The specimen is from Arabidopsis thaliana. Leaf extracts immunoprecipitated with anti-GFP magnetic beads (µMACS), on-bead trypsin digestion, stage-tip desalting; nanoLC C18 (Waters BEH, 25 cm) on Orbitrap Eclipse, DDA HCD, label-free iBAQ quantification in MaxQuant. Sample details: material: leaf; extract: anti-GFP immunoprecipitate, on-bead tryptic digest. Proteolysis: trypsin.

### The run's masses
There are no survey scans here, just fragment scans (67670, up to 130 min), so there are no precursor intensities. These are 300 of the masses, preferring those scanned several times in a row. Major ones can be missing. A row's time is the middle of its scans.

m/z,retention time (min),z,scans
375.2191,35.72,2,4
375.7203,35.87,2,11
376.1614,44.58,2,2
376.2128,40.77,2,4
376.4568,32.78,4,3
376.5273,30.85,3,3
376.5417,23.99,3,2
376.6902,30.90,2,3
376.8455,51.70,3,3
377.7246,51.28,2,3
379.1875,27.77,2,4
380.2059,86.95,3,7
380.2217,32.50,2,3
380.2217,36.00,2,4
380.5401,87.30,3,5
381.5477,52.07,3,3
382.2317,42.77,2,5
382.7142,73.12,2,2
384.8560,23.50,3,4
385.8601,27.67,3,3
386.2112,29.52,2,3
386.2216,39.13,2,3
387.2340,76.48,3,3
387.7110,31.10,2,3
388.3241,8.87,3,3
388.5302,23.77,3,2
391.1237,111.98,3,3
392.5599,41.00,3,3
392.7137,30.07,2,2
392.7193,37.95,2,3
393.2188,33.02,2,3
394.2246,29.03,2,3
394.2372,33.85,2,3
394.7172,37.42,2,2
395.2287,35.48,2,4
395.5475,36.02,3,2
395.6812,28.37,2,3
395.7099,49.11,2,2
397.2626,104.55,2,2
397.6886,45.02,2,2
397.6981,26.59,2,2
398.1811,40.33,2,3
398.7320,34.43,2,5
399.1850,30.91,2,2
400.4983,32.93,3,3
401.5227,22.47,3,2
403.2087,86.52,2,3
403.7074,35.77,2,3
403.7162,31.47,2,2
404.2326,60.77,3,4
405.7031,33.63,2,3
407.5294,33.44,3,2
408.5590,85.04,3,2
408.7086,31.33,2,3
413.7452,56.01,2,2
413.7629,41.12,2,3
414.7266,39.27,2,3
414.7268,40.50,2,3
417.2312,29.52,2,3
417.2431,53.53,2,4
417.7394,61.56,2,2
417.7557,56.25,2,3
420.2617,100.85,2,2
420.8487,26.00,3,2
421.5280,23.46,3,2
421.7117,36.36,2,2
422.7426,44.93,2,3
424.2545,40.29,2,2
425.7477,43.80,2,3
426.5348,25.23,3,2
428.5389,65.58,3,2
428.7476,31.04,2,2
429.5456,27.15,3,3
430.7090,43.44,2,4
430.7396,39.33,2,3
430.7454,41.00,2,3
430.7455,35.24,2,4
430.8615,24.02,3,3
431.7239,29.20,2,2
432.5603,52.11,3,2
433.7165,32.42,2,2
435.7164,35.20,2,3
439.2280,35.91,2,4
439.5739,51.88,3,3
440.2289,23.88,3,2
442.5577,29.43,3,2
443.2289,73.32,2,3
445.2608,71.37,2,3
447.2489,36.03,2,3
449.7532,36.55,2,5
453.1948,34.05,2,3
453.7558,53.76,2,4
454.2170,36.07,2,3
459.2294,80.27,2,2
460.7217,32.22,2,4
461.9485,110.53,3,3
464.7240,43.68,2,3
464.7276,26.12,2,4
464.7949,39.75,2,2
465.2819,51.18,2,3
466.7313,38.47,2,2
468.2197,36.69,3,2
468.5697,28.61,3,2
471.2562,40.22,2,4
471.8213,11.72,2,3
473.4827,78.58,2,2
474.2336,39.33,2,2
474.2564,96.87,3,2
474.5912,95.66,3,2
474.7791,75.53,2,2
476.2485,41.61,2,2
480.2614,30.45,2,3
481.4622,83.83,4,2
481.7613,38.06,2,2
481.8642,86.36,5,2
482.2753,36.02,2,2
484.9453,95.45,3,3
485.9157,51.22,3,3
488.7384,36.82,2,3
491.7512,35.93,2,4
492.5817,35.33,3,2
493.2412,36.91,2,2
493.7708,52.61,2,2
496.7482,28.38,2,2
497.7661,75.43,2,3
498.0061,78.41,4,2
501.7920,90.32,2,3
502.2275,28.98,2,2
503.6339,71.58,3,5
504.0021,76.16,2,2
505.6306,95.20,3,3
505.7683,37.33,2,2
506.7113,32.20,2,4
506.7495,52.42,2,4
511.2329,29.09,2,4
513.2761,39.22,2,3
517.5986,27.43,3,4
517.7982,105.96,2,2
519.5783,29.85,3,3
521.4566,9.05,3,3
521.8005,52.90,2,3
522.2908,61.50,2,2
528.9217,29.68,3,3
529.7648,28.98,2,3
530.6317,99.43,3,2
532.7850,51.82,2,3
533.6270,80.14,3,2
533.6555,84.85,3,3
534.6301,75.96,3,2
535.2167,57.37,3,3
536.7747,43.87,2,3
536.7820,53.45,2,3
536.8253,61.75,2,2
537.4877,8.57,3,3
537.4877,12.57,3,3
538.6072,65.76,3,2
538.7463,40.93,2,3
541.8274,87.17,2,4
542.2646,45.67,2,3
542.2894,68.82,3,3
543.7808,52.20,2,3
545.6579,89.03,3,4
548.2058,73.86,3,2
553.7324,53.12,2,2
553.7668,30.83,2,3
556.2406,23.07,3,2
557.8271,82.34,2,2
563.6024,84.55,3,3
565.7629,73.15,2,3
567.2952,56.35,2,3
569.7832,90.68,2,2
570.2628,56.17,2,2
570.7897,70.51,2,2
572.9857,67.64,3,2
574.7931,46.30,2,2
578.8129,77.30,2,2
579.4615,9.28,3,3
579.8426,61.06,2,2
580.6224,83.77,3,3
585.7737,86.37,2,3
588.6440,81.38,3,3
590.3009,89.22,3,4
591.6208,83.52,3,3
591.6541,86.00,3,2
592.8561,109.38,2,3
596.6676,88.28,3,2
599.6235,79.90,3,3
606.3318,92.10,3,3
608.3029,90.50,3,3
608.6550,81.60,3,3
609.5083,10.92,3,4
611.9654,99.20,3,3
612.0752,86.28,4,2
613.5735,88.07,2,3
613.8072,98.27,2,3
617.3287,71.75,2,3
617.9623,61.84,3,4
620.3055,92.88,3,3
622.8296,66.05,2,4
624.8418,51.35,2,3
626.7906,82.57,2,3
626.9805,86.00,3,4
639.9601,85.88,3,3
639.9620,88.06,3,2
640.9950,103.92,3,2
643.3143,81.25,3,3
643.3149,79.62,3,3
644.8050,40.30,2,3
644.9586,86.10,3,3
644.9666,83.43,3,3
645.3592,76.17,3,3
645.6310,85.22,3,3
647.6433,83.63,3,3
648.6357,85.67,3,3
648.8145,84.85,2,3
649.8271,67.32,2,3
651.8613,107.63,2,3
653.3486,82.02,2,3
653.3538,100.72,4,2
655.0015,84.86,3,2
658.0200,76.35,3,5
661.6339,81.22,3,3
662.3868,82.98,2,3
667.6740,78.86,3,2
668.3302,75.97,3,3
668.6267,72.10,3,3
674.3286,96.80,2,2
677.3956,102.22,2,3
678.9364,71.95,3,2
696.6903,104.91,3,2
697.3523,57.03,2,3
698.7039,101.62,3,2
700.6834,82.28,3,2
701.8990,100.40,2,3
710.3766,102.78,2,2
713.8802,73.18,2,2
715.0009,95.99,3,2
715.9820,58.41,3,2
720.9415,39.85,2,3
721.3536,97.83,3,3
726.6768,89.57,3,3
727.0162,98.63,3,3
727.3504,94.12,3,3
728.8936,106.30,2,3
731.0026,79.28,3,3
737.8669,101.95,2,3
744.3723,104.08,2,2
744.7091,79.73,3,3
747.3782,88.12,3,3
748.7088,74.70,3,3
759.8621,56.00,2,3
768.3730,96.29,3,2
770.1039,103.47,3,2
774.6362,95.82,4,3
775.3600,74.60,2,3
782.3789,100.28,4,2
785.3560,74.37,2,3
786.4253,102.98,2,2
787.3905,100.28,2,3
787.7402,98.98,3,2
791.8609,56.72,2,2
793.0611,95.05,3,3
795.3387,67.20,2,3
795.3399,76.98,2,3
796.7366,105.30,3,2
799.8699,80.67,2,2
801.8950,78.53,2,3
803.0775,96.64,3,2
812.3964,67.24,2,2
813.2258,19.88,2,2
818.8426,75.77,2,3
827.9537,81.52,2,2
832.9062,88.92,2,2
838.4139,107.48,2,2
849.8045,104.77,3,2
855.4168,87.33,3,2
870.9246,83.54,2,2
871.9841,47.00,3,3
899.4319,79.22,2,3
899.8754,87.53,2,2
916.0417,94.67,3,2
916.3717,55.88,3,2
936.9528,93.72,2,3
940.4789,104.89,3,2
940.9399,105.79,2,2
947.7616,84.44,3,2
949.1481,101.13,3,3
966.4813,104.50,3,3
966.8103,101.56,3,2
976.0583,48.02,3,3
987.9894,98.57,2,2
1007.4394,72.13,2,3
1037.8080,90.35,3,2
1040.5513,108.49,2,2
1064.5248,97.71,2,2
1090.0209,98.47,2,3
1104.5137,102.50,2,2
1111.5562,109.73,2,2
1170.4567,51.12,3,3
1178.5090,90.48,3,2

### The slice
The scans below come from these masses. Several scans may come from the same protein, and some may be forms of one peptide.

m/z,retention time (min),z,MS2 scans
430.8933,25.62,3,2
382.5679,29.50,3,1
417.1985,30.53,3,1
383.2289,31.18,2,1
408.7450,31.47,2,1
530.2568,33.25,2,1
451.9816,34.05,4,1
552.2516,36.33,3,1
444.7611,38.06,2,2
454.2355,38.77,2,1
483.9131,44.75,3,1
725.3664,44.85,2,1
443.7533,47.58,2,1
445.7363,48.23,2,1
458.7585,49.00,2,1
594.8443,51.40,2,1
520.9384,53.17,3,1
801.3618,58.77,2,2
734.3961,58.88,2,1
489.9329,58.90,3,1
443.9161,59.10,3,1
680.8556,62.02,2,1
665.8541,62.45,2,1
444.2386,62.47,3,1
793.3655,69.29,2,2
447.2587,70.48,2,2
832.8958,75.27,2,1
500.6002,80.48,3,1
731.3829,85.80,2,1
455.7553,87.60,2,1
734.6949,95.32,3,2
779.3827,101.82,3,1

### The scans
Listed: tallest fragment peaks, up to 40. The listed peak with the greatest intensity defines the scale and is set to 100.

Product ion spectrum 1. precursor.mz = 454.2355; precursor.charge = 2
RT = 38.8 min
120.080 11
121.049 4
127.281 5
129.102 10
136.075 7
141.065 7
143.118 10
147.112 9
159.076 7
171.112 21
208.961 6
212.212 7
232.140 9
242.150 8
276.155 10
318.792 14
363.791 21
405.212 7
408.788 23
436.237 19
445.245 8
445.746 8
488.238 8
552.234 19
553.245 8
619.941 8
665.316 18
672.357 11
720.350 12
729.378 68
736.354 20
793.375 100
Ion assignments: 147.112 -> y1 +K; 276.155 -> y2 +E; 552.234 -> y4 +M[Oxidation]E; 665.316 -> y5 +L; 736.354 -> y6 +A; 793.375 -> y7 +G; 171.112 -> b2 +IG; 242.150 -> b3 +A; 129.102 -> y1-H2O; 672.357 -> y6-CH4SO; 729.378 -> y7-CH4SO; 143.118 -> a2
Peptide matches: {"IGALM[Oxidation]EEK via the M+1 peak": 0.99}
From: Uncharacterized protein (At1g56660, A0A384KN78)

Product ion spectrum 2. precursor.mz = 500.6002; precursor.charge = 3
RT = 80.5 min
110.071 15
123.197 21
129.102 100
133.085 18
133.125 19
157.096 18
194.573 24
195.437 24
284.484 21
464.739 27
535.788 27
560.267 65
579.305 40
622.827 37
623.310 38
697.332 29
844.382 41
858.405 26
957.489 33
Ion assignments: 560.267 -> y5; 697.332 -> y6 +H; 844.382 -> y7 +F; 957.489 -> y8 +L; 535.788 -> y9 2+ +I; 579.305 -> y10 2+ +S; 622.827 -> y11 2+ +S; 157.096 -> b2 +GV; 129.102 -> a2; 110.071 -> immonium H
Peptide matches: {"GVVSSILFHPDSNK": 0.99}
From: Protein TORMOZ EMBRYO DEFECTIVE (TOZ, Q9LFE2)

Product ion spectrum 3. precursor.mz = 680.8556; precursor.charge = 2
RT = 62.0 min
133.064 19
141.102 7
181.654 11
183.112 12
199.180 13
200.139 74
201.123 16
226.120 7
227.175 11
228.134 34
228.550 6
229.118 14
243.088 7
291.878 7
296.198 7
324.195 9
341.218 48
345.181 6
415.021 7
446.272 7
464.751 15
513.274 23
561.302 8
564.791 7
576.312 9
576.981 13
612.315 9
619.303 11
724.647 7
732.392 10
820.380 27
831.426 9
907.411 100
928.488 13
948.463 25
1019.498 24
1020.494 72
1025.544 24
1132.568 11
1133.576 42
Ion assignments: 446.272 -> y4; 561.302 -> y5 +D; 820.380 -> y8 +GSD; 907.411 -> y9 +S; 1020.494 -> y10 +I; 1133.576 -> y11 +L; 228.134 -> b2 +NI; 341.218 -> b3 +L; 324.195 -> b3-NH3; 200.139 -> a2; 183.112 -> int. IS-H2O; 199.180 -> int. IL-CO; 201.123 -> int. IS; 227.175 -> int. IL
Peptide matches: {"NILISGSDDATVR": 0.99}
From: Protein TORMOZ EMBRYO DEFECTIVE (TOZ, Q9LFE2)

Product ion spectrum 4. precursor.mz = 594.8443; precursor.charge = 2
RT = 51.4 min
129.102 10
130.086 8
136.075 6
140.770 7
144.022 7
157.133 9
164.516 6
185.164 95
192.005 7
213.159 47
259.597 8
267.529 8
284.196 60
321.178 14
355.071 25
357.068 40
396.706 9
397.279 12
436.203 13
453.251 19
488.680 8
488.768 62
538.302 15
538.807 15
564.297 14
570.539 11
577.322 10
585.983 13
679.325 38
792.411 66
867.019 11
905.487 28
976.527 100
Ion assignments: 321.178 -> y3 +SSK; 436.203 -> y4 +D; 564.297 -> y5 +K; 679.325 -> y6 +D; 792.411 -> y7 +I; 396.706 -> y7 2+; 905.487 -> y8 +L; 453.251 -> y8 2+; 976.527 -> y9 +A; 488.768 -> y9 2+; 538.302 -> y10 2+ +V; 213.159 -> b2 +LV; 284.196 -> b3 +A; 397.279 -> b4 +L; 129.102 -> y1-H2O; 130.086 -> y1-NH3; 185.164 -> a2; 538.807 -> y10 2+ iso1
Peptide matches: {"LVALIDKDSSK": 0.99}
From: DEK domain-containing chromatin-associated protein 3 (DEK3, Q9SUA1)

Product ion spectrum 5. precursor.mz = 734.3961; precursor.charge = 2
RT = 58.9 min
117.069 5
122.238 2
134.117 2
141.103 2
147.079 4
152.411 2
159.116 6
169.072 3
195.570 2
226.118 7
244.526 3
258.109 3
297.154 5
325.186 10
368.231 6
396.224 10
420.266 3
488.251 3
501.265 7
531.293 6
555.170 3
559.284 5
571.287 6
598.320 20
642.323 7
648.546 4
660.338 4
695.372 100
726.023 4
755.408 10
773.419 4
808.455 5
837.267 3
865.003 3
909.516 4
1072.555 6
Ion assignments: 501.265 -> y4; 598.320 -> y5 +P; 695.372 -> y6 +P; 808.455 -> y7 +I; 1072.555 -> y9 +YT; 297.154 -> b3 +APQ; 396.224 -> b4 +V; 559.284 -> b5 +Y; 660.338 -> b6 +T; 773.419 -> b7 +I; 258.109 -> y2-H2O; 642.323 -> b6-H2O; 755.408 -> b7-H2O; 141.103 -> a2; 368.231 -> a4; 531.293 -> a5; 226.118 -> int. PQ; 325.186 -> int. PQV; 488.251 -> int. PQVY
Peptide matches: {"APQVYTIPPPKEQ": 0.99}

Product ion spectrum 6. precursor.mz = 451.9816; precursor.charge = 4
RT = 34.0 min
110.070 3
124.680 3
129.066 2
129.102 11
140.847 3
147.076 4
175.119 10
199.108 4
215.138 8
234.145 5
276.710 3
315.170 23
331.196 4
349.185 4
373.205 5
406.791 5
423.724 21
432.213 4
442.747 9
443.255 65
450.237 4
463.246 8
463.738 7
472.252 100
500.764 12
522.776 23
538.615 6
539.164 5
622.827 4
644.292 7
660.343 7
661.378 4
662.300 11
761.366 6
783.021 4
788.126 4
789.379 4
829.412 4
Ion assignments: 175.119 -> y1 +R; 373.205 -> y6 2+; 423.724 -> y7 2+ +T; 472.252 -> y8 2+ +P; 315.170 -> y8 3+; 522.776 -> y9 2+ +T; 622.827 -> y11 2+ +TV; 432.213 -> b4; 662.300 -> b6 +ET; 761.366 -> b7 +V; 829.412 -> y7-NH3; 463.246 -> y8-H2O 2+; 463.738 -> y8-NH3 2+; 644.292 -> b6-H2O; 147.076 -> a2; 199.108 -> int. TP
Peptide matches: {"SSEKETVTPTSERPTR": 0.99}
From: DEK domain-containing chromatin-associated protein 2 (DEK2, Q84JB7)

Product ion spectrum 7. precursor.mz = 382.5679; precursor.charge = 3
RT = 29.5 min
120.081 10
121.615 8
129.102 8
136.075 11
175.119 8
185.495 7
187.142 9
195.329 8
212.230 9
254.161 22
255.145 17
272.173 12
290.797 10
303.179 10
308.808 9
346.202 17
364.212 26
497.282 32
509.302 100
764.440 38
Ion assignments: 175.119 -> y1 +R; 272.173 -> y2 +P; 497.282 -> y4 +PQ; 764.440 -> y7 +PVA; 509.302 -> y9 2+ +PR; 254.161 -> y2-H2O; 255.145 -> y2-NH3
Peptide matches: {"KPRPVAPQPR": 0.99}
From: Probable mediator of RNA polymerase II transcription subunit 26c (MED26C, F4KFC7)

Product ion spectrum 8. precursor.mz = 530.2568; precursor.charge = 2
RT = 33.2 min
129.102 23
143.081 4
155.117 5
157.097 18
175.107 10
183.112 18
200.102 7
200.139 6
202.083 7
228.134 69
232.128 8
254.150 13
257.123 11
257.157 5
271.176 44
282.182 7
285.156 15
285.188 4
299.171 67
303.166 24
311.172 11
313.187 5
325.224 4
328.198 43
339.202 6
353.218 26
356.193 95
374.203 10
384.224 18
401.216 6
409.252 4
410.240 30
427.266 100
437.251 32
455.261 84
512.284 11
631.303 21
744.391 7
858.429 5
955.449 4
Ion assignments: 401.216 -> y3 +PER; 631.303 -> y5 +TE; 744.391 -> y6 +I; 858.429 -> y7 +N; 202.083 -> b2 +NS; 257.123 -> y4-NH3 2+
Peptide matches: {"NSNITEPER": 0.90}
From: Probable mediator of RNA polymerase II transcription subunit 26c (MED26C, F4KFC7)

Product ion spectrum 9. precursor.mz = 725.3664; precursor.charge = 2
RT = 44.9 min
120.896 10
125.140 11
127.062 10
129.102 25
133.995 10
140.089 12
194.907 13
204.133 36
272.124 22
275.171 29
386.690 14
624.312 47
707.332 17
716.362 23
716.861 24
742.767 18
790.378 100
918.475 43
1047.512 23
Ion assignments: 204.133 -> y2 +GK; 275.171 -> y3 +A; 790.378 -> y8; 918.475 -> y9 +K; 1047.512 -> y10 +E; 624.312 -> y12 2+ +SL; 129.102 -> y1-H2O; 386.690 -> y8-H2O 2+; 272.124 -> b3-H2O; 716.362 -> p-H2O 2+; 716.861 -> p-NH3 2+
Peptide matches: {"TTSLEKPSEAMAGK": 0.90}
From: DEK domain-containing chromatin-associated protein 3 (DEK3, Q9SUA1)

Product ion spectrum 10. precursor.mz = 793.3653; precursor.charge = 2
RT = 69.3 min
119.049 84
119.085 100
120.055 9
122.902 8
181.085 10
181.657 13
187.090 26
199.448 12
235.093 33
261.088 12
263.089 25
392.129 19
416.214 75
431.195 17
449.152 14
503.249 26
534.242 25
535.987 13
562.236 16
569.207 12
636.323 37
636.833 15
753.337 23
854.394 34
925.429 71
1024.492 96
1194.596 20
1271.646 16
Ion assignments: 416.214 -> y4; 503.249 -> y5 +S; 753.337 -> y7 +SY; 854.394 -> y8 +T; 925.429 -> y9 +A; 1024.492 -> y10 +V; 1194.596 -> y12 +GI; 263.089 -> b2 +MM; 392.129 -> b3 +E; 449.152 -> b4 +G; 562.236 -> b5 +I; 235.093 -> a2; 534.242 -> a5; 261.088 -> int. ME; 431.195 -> int. MEGI
Peptide matches: {"MMEGIVATSYSPGDK": 0.99}
From: Putative H/ACA ribonucleoprotein complex subunit 1-like protein 1 (At3g03920, Q8VZT0)

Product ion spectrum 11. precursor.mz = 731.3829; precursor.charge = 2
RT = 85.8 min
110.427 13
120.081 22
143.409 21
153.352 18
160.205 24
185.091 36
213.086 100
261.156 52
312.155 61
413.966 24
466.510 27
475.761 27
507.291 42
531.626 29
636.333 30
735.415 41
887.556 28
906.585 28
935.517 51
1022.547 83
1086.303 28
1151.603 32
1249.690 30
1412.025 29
Ion assignments: 261.156 -> y2 +NK; 507.291 -> y4 +FV; 636.333 -> y5 +E; 935.517 -> y8 +TVV; 1022.547 -> y9 +S; 213.086 -> b2 +PD; 312.155 -> b3 +V; 185.091 -> a2; 120.081 -> immonium F
Peptide matches: {"PDVQSTVVEFVNK": 0.99}
From: hypothetical protein (AT9943_LOCUS10370, A0A7G2EKQ1)

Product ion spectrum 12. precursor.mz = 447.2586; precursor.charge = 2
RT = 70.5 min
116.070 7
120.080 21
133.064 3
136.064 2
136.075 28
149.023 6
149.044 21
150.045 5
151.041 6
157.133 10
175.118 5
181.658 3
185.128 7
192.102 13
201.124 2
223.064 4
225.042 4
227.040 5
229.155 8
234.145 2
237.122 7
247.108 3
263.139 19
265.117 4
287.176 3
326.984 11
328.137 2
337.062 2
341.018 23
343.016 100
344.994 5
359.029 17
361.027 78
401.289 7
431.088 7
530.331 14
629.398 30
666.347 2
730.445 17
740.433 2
Ion assignments: 175.118 -> y1 +R; 401.289 -> y3 +LL; 530.331 -> y4 +E; 629.398 -> y5 +V; 730.445 -> y6 +T; 265.117 -> b2 +YT; 247.108 -> b2-H2O; 237.122 -> a2; 136.075 -> immonium Y
Peptide matches: {"YTVELLR": 0.99}
From: hypothetical protein (AT9943_LOCUS10370, A0A7G2EKQ1)

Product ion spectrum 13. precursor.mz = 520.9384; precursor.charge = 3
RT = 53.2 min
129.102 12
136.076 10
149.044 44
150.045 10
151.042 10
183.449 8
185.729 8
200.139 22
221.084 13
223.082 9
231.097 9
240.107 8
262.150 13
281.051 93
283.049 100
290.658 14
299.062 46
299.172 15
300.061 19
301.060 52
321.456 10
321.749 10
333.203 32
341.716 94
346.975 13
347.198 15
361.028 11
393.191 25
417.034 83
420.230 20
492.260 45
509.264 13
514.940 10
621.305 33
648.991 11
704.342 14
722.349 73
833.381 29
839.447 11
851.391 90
Ion assignments: 262.150 -> y2 +SR; 393.191 -> y3 +M; 492.260 -> y4 +V; 621.305 -> y5 +E; 722.349 -> y6 +T; 851.391 -> y7 +E; 129.102 -> b2 2+ +KK; 299.172 -> b5 2+ +ENP; 420.230 -> b7 2+ +LE; 704.342 -> y6-H2O; 833.381 -> y7-H2O; 290.658 -> b5-NH3 2+; 347.198 -> b6-NH3 2+; 514.940 -> p-H2O 3+
Peptide matches: {"KKENPLETEVMSR": 0.99}
From: Uncharacterized protein (At1g56660, A0A384KN78)

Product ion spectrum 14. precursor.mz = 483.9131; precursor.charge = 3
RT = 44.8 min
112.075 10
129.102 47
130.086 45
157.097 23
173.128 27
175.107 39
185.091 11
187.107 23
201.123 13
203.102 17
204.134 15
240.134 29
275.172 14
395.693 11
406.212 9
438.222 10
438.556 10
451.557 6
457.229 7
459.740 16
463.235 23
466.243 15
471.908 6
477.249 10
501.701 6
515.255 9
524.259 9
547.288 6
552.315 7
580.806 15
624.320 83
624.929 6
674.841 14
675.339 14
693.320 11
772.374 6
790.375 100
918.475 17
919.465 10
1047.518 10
The same neutral mass as scan 9, in a different charge state and at about the same time. The peaks in common include scan 9's y2, y3, y8, y9, y10 and y12 2+.
Ion assignments: 204.134 -> y2 +GK; 275.172 -> y3 +A; 406.212 -> y4 +M; 477.249 -> y5 +A; 693.320 -> y7 +SE; 790.375 -> y8 +P; 395.693 -> y8 2+; 918.475 -> y9 +K; 459.740 -> y9 2+; 1047.518 -> y10 +E; 524.259 -> y10 2+; 580.806 -> y11 2+ +L; 624.320 -> y12 2+ +S; 674.841 -> y13 2+ +T; 203.102 -> b2 +TT; 129.102 -> y1-H2O; 130.086 -> y1-NH3; 187.107 -> y2-NH3; 772.374 -> y8-H2O; 515.255 -> y10-H2O 2+; 185.091 -> b2-H2O; 175.107 -> a2; 173.128 -> int. SL-CO; 201.123 -> int. SL; 675.339 -> y13 2+ iso1
Peptide matches: {"TTSLEKPSEAMAGK": 0.99}
From: DEK domain-containing chromatin-associated protein 3 (DEK3, Q9SUA1)

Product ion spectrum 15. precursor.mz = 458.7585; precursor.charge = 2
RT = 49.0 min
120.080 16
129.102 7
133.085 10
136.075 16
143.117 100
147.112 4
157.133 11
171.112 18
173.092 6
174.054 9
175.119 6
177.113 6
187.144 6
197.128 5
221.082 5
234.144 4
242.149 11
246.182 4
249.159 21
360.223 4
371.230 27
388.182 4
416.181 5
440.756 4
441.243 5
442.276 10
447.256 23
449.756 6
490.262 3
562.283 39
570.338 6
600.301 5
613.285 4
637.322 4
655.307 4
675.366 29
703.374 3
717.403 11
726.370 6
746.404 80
Ion assignments: 147.112 -> y1 +K; 246.182 -> y2 +V; 360.223 -> y3 +N; 447.256 -> y4 +S; 562.283 -> y5 +D; 675.366 -> y6 +L; 746.404 -> y7 +A; 171.112 -> b2 +GI; 242.149 -> b3 +A; 129.102 -> y1-H2O; 143.117 -> a2; 449.756 -> p-H2O 2+
Peptide matches: {"GIALDSNVK": 0.99}
From: Probable transcription factor At1g61730 (At1g61730, Q9SYA9)

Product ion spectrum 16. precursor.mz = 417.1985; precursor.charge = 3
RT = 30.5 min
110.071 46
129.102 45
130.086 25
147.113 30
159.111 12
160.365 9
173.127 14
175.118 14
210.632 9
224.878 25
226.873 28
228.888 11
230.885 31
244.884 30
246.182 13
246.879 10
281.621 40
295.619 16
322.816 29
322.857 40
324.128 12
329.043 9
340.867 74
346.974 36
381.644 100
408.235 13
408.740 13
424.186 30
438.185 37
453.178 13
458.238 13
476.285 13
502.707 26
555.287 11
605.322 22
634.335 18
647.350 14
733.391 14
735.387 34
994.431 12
Ion assignments: 147.113 -> y1 +K; 246.182 -> y2 +V; 453.178 -> b4; 295.619 -> b5 2+ +H; 324.128 -> b6 2+ +G; 381.644 -> b7 2+ +D; 438.185 -> b8 2+ +L; 502.707 -> b9 2+ +E; 129.102 -> y1-H2O; 130.086 -> y1-NH3; 110.071 -> immonium H
Peptide matches: {"HEEGHGDLEVK": 0.99}
From: Uncharacterized protein (At1g56660, A0A384KN78)

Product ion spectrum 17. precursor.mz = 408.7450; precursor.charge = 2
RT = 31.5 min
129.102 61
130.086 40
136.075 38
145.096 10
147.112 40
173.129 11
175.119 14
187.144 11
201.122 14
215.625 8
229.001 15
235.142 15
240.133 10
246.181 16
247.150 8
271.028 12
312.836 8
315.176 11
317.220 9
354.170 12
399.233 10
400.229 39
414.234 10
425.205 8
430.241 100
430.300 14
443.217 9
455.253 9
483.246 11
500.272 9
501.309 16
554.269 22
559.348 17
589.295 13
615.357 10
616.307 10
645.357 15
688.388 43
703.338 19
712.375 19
Ion assignments: 147.112 -> y1 +K; 246.181 -> y2 +V; 317.220 -> y3 +A; 430.300 -> y4 +L; 559.348 -> y5 +E; 688.388 -> y6 +E; 500.272 -> b4; 129.102 -> y1-H2O; 130.086 -> y1-NH3; 240.133 -> b2-H2O; 483.246 -> b4-NH3; 400.229 -> p-NH3 2+; 443.217 -> int. EELA
Peptide matches: {"KEELAVK": 0.99}
From: DEK domain-containing chromatin-associated protein 2 (DEK2, Q84JB7)

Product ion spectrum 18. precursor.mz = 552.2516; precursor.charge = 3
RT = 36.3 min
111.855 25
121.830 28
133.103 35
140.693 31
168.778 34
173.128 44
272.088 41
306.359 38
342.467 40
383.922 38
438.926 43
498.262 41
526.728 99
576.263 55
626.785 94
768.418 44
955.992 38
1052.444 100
Ion assignments: 1052.444 -> y9; 526.728 -> y9 2+; 576.263 -> y10 2+ +V; 626.785 -> y11 2+ +T; 272.088 -> b3-H2O
Peptide matches: {"SSDITVSSDDEESKR": 0.60, "other": 0.40}
From: Protein TORMOZ EMBRYO DEFECTIVE (TOZ, Q9LFE2), if the peptide is right

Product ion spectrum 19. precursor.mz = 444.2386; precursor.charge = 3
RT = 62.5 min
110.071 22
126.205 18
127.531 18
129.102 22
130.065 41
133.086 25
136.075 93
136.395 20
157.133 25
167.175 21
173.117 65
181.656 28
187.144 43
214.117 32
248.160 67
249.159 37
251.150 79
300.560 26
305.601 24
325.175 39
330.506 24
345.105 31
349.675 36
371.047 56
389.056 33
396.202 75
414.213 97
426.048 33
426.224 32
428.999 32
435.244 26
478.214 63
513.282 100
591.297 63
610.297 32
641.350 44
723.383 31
Ion assignments: 248.160 -> y2 +TK; 478.214 -> y4 +DD; 591.297 -> y5 +I; 251.150 -> b2 +HL; 414.213 -> b3 +Y; 513.282 -> b4 +V; 129.102 -> y1-H2O; 396.202 -> b3-H2O; 723.383 -> b6-NH3; 110.071 -> immonium H; 136.075 -> immonium Y
Peptide matches: {"HLYVQVIDDTK": 0.99}
From: Large ribosomal subunit protein uL18c (RPL18, Q9SX68)

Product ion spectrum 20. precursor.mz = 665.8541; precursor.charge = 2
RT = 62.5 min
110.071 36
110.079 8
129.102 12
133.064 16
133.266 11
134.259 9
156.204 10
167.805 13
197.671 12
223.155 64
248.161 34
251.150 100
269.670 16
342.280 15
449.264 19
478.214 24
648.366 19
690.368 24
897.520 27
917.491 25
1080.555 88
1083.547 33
The same neutral mass as scan 19, at another charge and at about the same time. The peaks in common include scan 19's b2, y2 and y4.
Ion assignments: 248.161 -> y2 +TK; 478.214 -> y4 +DD; 690.368 -> y6 +VI; 917.491 -> y8 +VQ; 1080.555 -> y9 +Y; 251.150 -> b2 +HL; 1083.547 -> b9; 129.102 -> y1-H2O; 223.155 -> a2; 110.071 -> immonium H
Peptide matches: {"HLYVQVIDDTK": 0.99}
From: Large ribosomal subunit protein uL18c (RPL18, Q9SX68)

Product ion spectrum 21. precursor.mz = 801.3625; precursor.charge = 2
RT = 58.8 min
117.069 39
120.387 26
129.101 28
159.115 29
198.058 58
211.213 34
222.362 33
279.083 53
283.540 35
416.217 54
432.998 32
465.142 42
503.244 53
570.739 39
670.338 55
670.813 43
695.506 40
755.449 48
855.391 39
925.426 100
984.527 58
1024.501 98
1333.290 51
Relative to scan 10, the neutral mass is about 15.99 Da heavier. Shared peaks include that scan's y4, y5, y9 and y10. Shifted by that mass: that scan's b2 to 279.083, b4 to 465.142.
Ion assignments: 416.217 -> y4; 503.244 -> y5 +S; 925.426 -> y9; 1024.501 -> y10 +V; 279.083 -> b2 +M[Oxidation]M; 465.142 -> b4 +EG; 129.101 -> y1-H2O
Peptide matches: {"M[Oxidation]MEGIVATSYSPGDK": 0.55, "MM[Oxidation]EGIVATSYSPGDK": 0.35}
From: Putative H/ACA ribonucleoprotein complex subunit 1-like protein 1 (At3g03920, Q8VZT0)

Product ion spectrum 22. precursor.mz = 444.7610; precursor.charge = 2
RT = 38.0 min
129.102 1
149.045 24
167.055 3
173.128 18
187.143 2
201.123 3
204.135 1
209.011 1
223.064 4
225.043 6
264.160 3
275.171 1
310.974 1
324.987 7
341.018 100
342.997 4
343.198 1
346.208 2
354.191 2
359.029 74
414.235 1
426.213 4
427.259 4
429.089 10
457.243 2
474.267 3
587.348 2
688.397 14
Ion assignments: 204.135 -> y2 +GK; 275.171 -> y3 +A; 346.208 -> y4 +A; 474.267 -> y5 +Q; 587.348 -> y6 +I; 688.397 -> y7 +T; 201.123 -> b2 +TV; 129.102 -> y1-H2O; 457.243 -> y5-NH3; 173.128 -> a2
Peptide matches: {"TVTIQAAGK": 0.99}
From: Large ribosomal subunit protein eL28y (RPL28C, Q9M0E2)

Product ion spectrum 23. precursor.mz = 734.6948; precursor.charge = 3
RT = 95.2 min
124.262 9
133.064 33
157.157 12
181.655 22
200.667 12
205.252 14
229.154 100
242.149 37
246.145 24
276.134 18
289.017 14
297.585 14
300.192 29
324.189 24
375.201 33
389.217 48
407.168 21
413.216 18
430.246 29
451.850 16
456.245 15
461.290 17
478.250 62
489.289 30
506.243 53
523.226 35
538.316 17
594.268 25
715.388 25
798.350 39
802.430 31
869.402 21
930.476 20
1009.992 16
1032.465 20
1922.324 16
Ion assignments: 523.226 -> y5; 594.268 -> y6 +A; 798.350 -> y8 +GF; 869.402 -> y9 +A; 1032.465 -> y10 +Y; 456.245 -> b4
Peptide matches: {"VLNEVLLQNM[Oxidation]YAGFAGSM[Oxidation]GR": 0.90}
From: Lectin-like protein At3g16530 (At3g16530, Q9LK72)

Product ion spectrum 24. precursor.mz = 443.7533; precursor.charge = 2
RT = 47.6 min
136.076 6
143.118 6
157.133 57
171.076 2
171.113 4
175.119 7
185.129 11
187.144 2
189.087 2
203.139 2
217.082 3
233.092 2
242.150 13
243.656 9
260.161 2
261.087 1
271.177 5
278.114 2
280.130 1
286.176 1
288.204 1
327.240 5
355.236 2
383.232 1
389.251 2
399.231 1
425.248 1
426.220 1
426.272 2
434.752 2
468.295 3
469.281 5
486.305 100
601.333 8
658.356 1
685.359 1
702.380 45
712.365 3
Ion assignments: 486.305 -> y4; 243.656 -> y4 2+; 601.333 -> y5 +D; 702.380 -> y6 +T; 185.129 -> b2 +AI; 286.176 -> b3 +T; 355.236 -> y3-NH3; 468.295 -> y4-H2O; 469.281 -> y4-NH3; 685.359 -> y6-NH3; 399.231 -> y7-H2O 2+; 157.133 -> a2; 434.752 -> p-H2O 2+; 189.087 -> int. TD-CO; 217.082 -> int. TD
Peptide matches: {"AITDNPKK": 0.45, "other": 0.55}
From: hypothetical protein (At4g26810, A0A7G2F6D8), if the peptide is right

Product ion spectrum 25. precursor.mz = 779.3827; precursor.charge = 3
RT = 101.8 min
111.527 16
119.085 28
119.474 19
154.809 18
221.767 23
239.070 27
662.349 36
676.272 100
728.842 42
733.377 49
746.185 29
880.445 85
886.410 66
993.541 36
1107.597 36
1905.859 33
Ion assignments: 662.349 -> y6; 733.377 -> y7 +A; 880.445 -> y8 +F; 993.541 -> y9 +L; 1107.597 -> y10 +N; 676.272 -> b6; 886.410 -> b8 +PI; 728.842 -> b13 2+
Peptide matches: {"RDEGSMPIQNTNLFAALDTSR": 0.90}
From: Uncharacterized protein AT4g32610 (F4D11.190, O65538)

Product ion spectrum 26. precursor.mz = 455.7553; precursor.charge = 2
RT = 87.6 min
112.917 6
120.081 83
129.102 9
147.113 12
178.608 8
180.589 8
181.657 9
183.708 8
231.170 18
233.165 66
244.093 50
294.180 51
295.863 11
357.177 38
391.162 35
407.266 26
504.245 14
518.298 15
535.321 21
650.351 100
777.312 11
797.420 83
Ion assignments: 147.113 -> y1 +K; 294.180 -> y2 +F; 407.266 -> y3 +I; 535.321 -> y4 +Q; 650.351 -> y5 +D; 797.420 -> y6 +F; 504.245 -> b4; 129.102 -> y1-H2O; 518.298 -> y4-NH3; 233.165 -> a2; 244.093 -> int. DQ; 357.177 -> int. DQI; 391.162 -> int. FDQ; 120.081 -> immonium F
Peptide matches: {"LFDQIFK": 0.99}
From: Phragmoplastin DRP1A (DRP1A, P42697)

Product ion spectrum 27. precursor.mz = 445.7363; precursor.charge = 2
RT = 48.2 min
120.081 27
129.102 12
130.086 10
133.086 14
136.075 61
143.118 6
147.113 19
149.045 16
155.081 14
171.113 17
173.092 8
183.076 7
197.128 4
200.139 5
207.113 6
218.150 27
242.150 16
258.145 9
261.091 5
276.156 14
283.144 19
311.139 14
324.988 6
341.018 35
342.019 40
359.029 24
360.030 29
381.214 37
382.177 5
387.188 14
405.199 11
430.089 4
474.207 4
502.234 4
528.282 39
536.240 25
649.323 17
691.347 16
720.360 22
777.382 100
Ion assignments: 147.113 -> y1 +K; 276.156 -> y2 +E; 405.199 -> y3 +E; 536.240 -> y4 +M; 649.323 -> y5 +L; 720.360 -> y6 +A; 777.382 -> y7 +G; 171.113 -> b2 +IG; 242.150 -> b3 +A; 129.102 -> y1-H2O; 130.086 -> y1-NH3; 258.145 -> y2-H2O; 387.188 -> y3-H2O; 143.118 -> a2
Peptide matches: {"IGALMEEK": 0.98}
From: Uncharacterized protein (At1g56660, A0A384KN78)

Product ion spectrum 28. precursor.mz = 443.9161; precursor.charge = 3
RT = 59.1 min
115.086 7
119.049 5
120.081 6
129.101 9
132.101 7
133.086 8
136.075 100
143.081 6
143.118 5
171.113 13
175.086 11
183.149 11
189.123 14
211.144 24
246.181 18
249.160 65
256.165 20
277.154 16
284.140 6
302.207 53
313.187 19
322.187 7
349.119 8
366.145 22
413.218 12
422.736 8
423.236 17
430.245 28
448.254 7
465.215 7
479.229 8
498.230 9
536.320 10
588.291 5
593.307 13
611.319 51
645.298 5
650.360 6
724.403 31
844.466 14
Ion assignments: 322.187 -> y2 +FR; 423.236 -> y3 +T; 536.320 -> y4 +L; 650.360 -> y5 +N; 844.466 -> y7 +PP; 422.736 -> y7 2+; 120.081 -> immonium F
Peptide matches: {"LNKEPPNLTFR via the M+1 peak": 0.90}
From: Developmentally-regulated G-protein 3 (DRG3, Q9SVA6)

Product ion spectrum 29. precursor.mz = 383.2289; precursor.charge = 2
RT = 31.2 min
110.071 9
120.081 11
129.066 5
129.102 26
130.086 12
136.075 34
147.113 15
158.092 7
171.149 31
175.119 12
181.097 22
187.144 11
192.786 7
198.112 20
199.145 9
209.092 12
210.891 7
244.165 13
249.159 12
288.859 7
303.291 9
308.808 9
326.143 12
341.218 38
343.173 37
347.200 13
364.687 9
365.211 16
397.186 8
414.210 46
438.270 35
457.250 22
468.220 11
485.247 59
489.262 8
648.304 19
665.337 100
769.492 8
Ion assignments: 147.113 -> y1 +K; 244.165 -> y2 +P; 341.218 -> y3 +P; 438.270 -> y4 +P; 199.145 -> b2 +VV; 129.102 -> y1-H2O; 130.086 -> y1-NH3; 171.149 -> a2
Peptide matches: {"VVEPPPK": 0.80, "other": 0.20}
From: Serine/arginine-rich splicing factor SC35 (SC35, Q9FMG4), if the peptide is right

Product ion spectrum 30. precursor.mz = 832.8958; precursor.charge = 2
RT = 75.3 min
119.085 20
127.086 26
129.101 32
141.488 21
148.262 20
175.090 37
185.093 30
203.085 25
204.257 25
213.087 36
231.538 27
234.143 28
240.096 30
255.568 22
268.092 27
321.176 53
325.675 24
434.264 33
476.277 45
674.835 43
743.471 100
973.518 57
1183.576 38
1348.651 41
Ion assignments: 234.143 -> y2 +SK; 321.176 -> y3 +S; 434.264 -> y4 +L; 743.471 -> y7 +PVI; 973.518 -> y9 +DD; 1348.651 -> y12 +PDY; 674.835 -> y12 2+; 203.085 -> b2 +AM; 129.101 -> y1-H2O; 175.090 -> a2; 185.093 -> int. PD-CO; 213.087 -> int. PD
Peptide matches: {"AMNPDYDDPVILSSK": 0.99}
From: Developmentally-regulated G-protein 3 (DRG3, Q9SVA6)

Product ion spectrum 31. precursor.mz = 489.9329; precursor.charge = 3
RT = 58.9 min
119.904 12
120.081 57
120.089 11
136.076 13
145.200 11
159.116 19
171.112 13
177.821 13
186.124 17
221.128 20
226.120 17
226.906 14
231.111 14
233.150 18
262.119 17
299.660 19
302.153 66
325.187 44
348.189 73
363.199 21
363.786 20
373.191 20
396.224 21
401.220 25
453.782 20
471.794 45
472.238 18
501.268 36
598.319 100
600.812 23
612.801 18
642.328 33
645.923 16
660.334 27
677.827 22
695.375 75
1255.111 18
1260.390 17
The same neutral mass as scan 5, at another charge and at about the same time. Shared peaks include that scan's b4, b6, y4, y5 and y6.
Ion assignments: 501.268 -> y4; 598.319 -> y5 +P; 299.660 -> y5 2+; 695.375 -> y6 +P; 348.189 -> y6 2+; 396.224 -> b4; 660.334 -> b6 +YT; 642.328 -> b6-H2O; 325.187 -> int. PQV; 136.076 -> immonium Y
Peptide matches: {"APQVYTIPPPKEQ": 0.90}

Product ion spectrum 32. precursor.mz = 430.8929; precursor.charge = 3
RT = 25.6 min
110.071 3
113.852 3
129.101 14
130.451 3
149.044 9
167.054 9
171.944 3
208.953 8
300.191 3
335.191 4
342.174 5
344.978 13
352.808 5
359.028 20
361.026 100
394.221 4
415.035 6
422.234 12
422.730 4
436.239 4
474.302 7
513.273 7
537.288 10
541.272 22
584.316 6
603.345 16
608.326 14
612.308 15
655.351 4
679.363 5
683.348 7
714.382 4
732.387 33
Ion assignments: 335.191 -> y3 +STK; 436.239 -> y4 +T; 537.288 -> y5 +T; 608.326 -> y6 +A; 679.363 -> y7 +A; 541.272 -> b5; 612.308 -> b6 +A; 683.348 -> b7 +A; 342.174 -> b7 2+; 129.101 -> y1-H2O; 732.387 -> y8-H2O; 394.221 -> b4-H2O; 513.273 -> a5; 584.316 -> a6; 655.351 -> a7
Peptide matches: {"RPASEAAATTSTK": 0.99}
From: Probable transcription factor At1g61730 (At1g61730, Q9SYA9)

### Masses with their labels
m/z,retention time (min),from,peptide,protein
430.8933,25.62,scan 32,RPASEAAATTSTK,At1g61730
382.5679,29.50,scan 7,KPRPVAPQPR,MED26C
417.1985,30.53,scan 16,HEEGHGDLEVK,Uncharacterized protein (A0A384KN78)
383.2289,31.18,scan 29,VVEPPPK (uncertain),"SC35, if the peptide is right"
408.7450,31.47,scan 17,KEELAVK,DEK2
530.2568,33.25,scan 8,NSNITEPER,MED26C
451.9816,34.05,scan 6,SSEKETVTPTSERPTR,DEK2
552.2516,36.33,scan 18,SSDITVSSDDEESKR (uncertain),"TOZ, if the peptide is right"
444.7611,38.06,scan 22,TVTIQAAGK,RPL28C
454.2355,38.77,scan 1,IGALM[Oxidation]EEK via the M+1 peak,Uncharacterized protein (A0A384KN78)
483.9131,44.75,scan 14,TTSLEKPSEAMAGK,DEK3
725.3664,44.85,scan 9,TTSLEKPSEAMAGK,DEK3
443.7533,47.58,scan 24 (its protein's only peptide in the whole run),AITDNPKK (only a guess),"hypothetical protein (A0A7G2F6D8), if the peptide is right (rests on one peptide)"
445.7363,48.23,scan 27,IGALMEEK,Uncharacterized protein (A0A384KN78)
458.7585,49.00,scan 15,GIALDSNVK,At1g61730
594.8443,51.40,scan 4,LVALIDKDSSK,DEK3
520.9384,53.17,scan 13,KKENPLETEVMSR,Uncharacterized protein (A0A384KN78)
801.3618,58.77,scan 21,M[Oxidation]MEGIVATSYSPGDK (site uncertain),At3g03920
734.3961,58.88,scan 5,APQVYTIPPPKEQ,-
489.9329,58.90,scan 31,APQVYTIPPPKEQ,-
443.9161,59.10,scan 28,LNKEPPNLTFR via the M+1 peak,DRG3
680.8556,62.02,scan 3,NILISGSDDATVR,TOZ
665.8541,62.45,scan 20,HLYVQVIDDTK,RPL18
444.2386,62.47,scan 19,HLYVQVIDDTK,RPL18
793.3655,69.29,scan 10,MMEGIVATSYSPGDK,At3g03920
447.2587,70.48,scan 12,YTVELLR,hypothetical protein (A0A7G2EKQ1)
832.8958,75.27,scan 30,AMNPDYDDPVILSSK,DRG3
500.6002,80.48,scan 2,GVVSSILFHPDSNK,TOZ
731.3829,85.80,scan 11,PDVQSTVVEFVNK,hypothetical protein (A0A7G2EKQ1)
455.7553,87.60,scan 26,LFDQIFK,DRP1A
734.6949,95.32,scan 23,VLNEVLLQNM[Oxidation]YAGFAGSM[Oxidation]GR,At3g16530
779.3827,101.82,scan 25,RDEGSMPIQNTNLFAALDTSR,F4D11.190

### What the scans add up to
- Scans 1, 13, 16 and 27: 3 peptides of Uncharacterized protein (At1g56660, A0A384KN78). These scans cover residues 92-102, 382-394 and 501-508 of its 522 residues.
- Scans 2 and 3: 2 peptides of Protein TORMOZ EMBRYO DEFECTIVE (TOZ, Q9LFE2). These scans cover residues 145-171 of its 876 residues. Scan 18 may belong here too.
- Scans 4, 9 and 14: 2 peptides of DEK domain-containing chromatin-associated protein 3 (DEK3, Q9SUA1). These scans cover residues 16-29 and 329-339 of its 763 residues.
- Scans 6 and 17: 2 peptides of DEK domain-containing chromatin-associated protein 2 (DEK2, Q84JB7). These scans cover residues 88-103 and 225-231 of its 530 residues.
- Scans 7 and 8: 2 peptides of Probable mediator of RNA polymerase II transcription subunit 26c (MED26C, F4KFC7). These scans cover residues 252-270 of its 353 residues.
- Scans 11 and 12: 2 peptides of hypothetical protein (AT9943_LOCUS10370, A0A7G2EKQ1). These scans cover residues 2-14 and 29-35 of its 1276 residues.
- Scans 15 and 32: 2 peptides of Probable transcription factor At1g61730 (At1g61730, Q9SYA9). These scans cover residues 128-140 and 248-256 of its 376 residues.
- Scans 28 and 30: 2 peptides of Developmentally-regulated G-protein 3 (DRG3, Q9SVA6). These scans cover residues 173-183 and 301-315 of its 369 residues.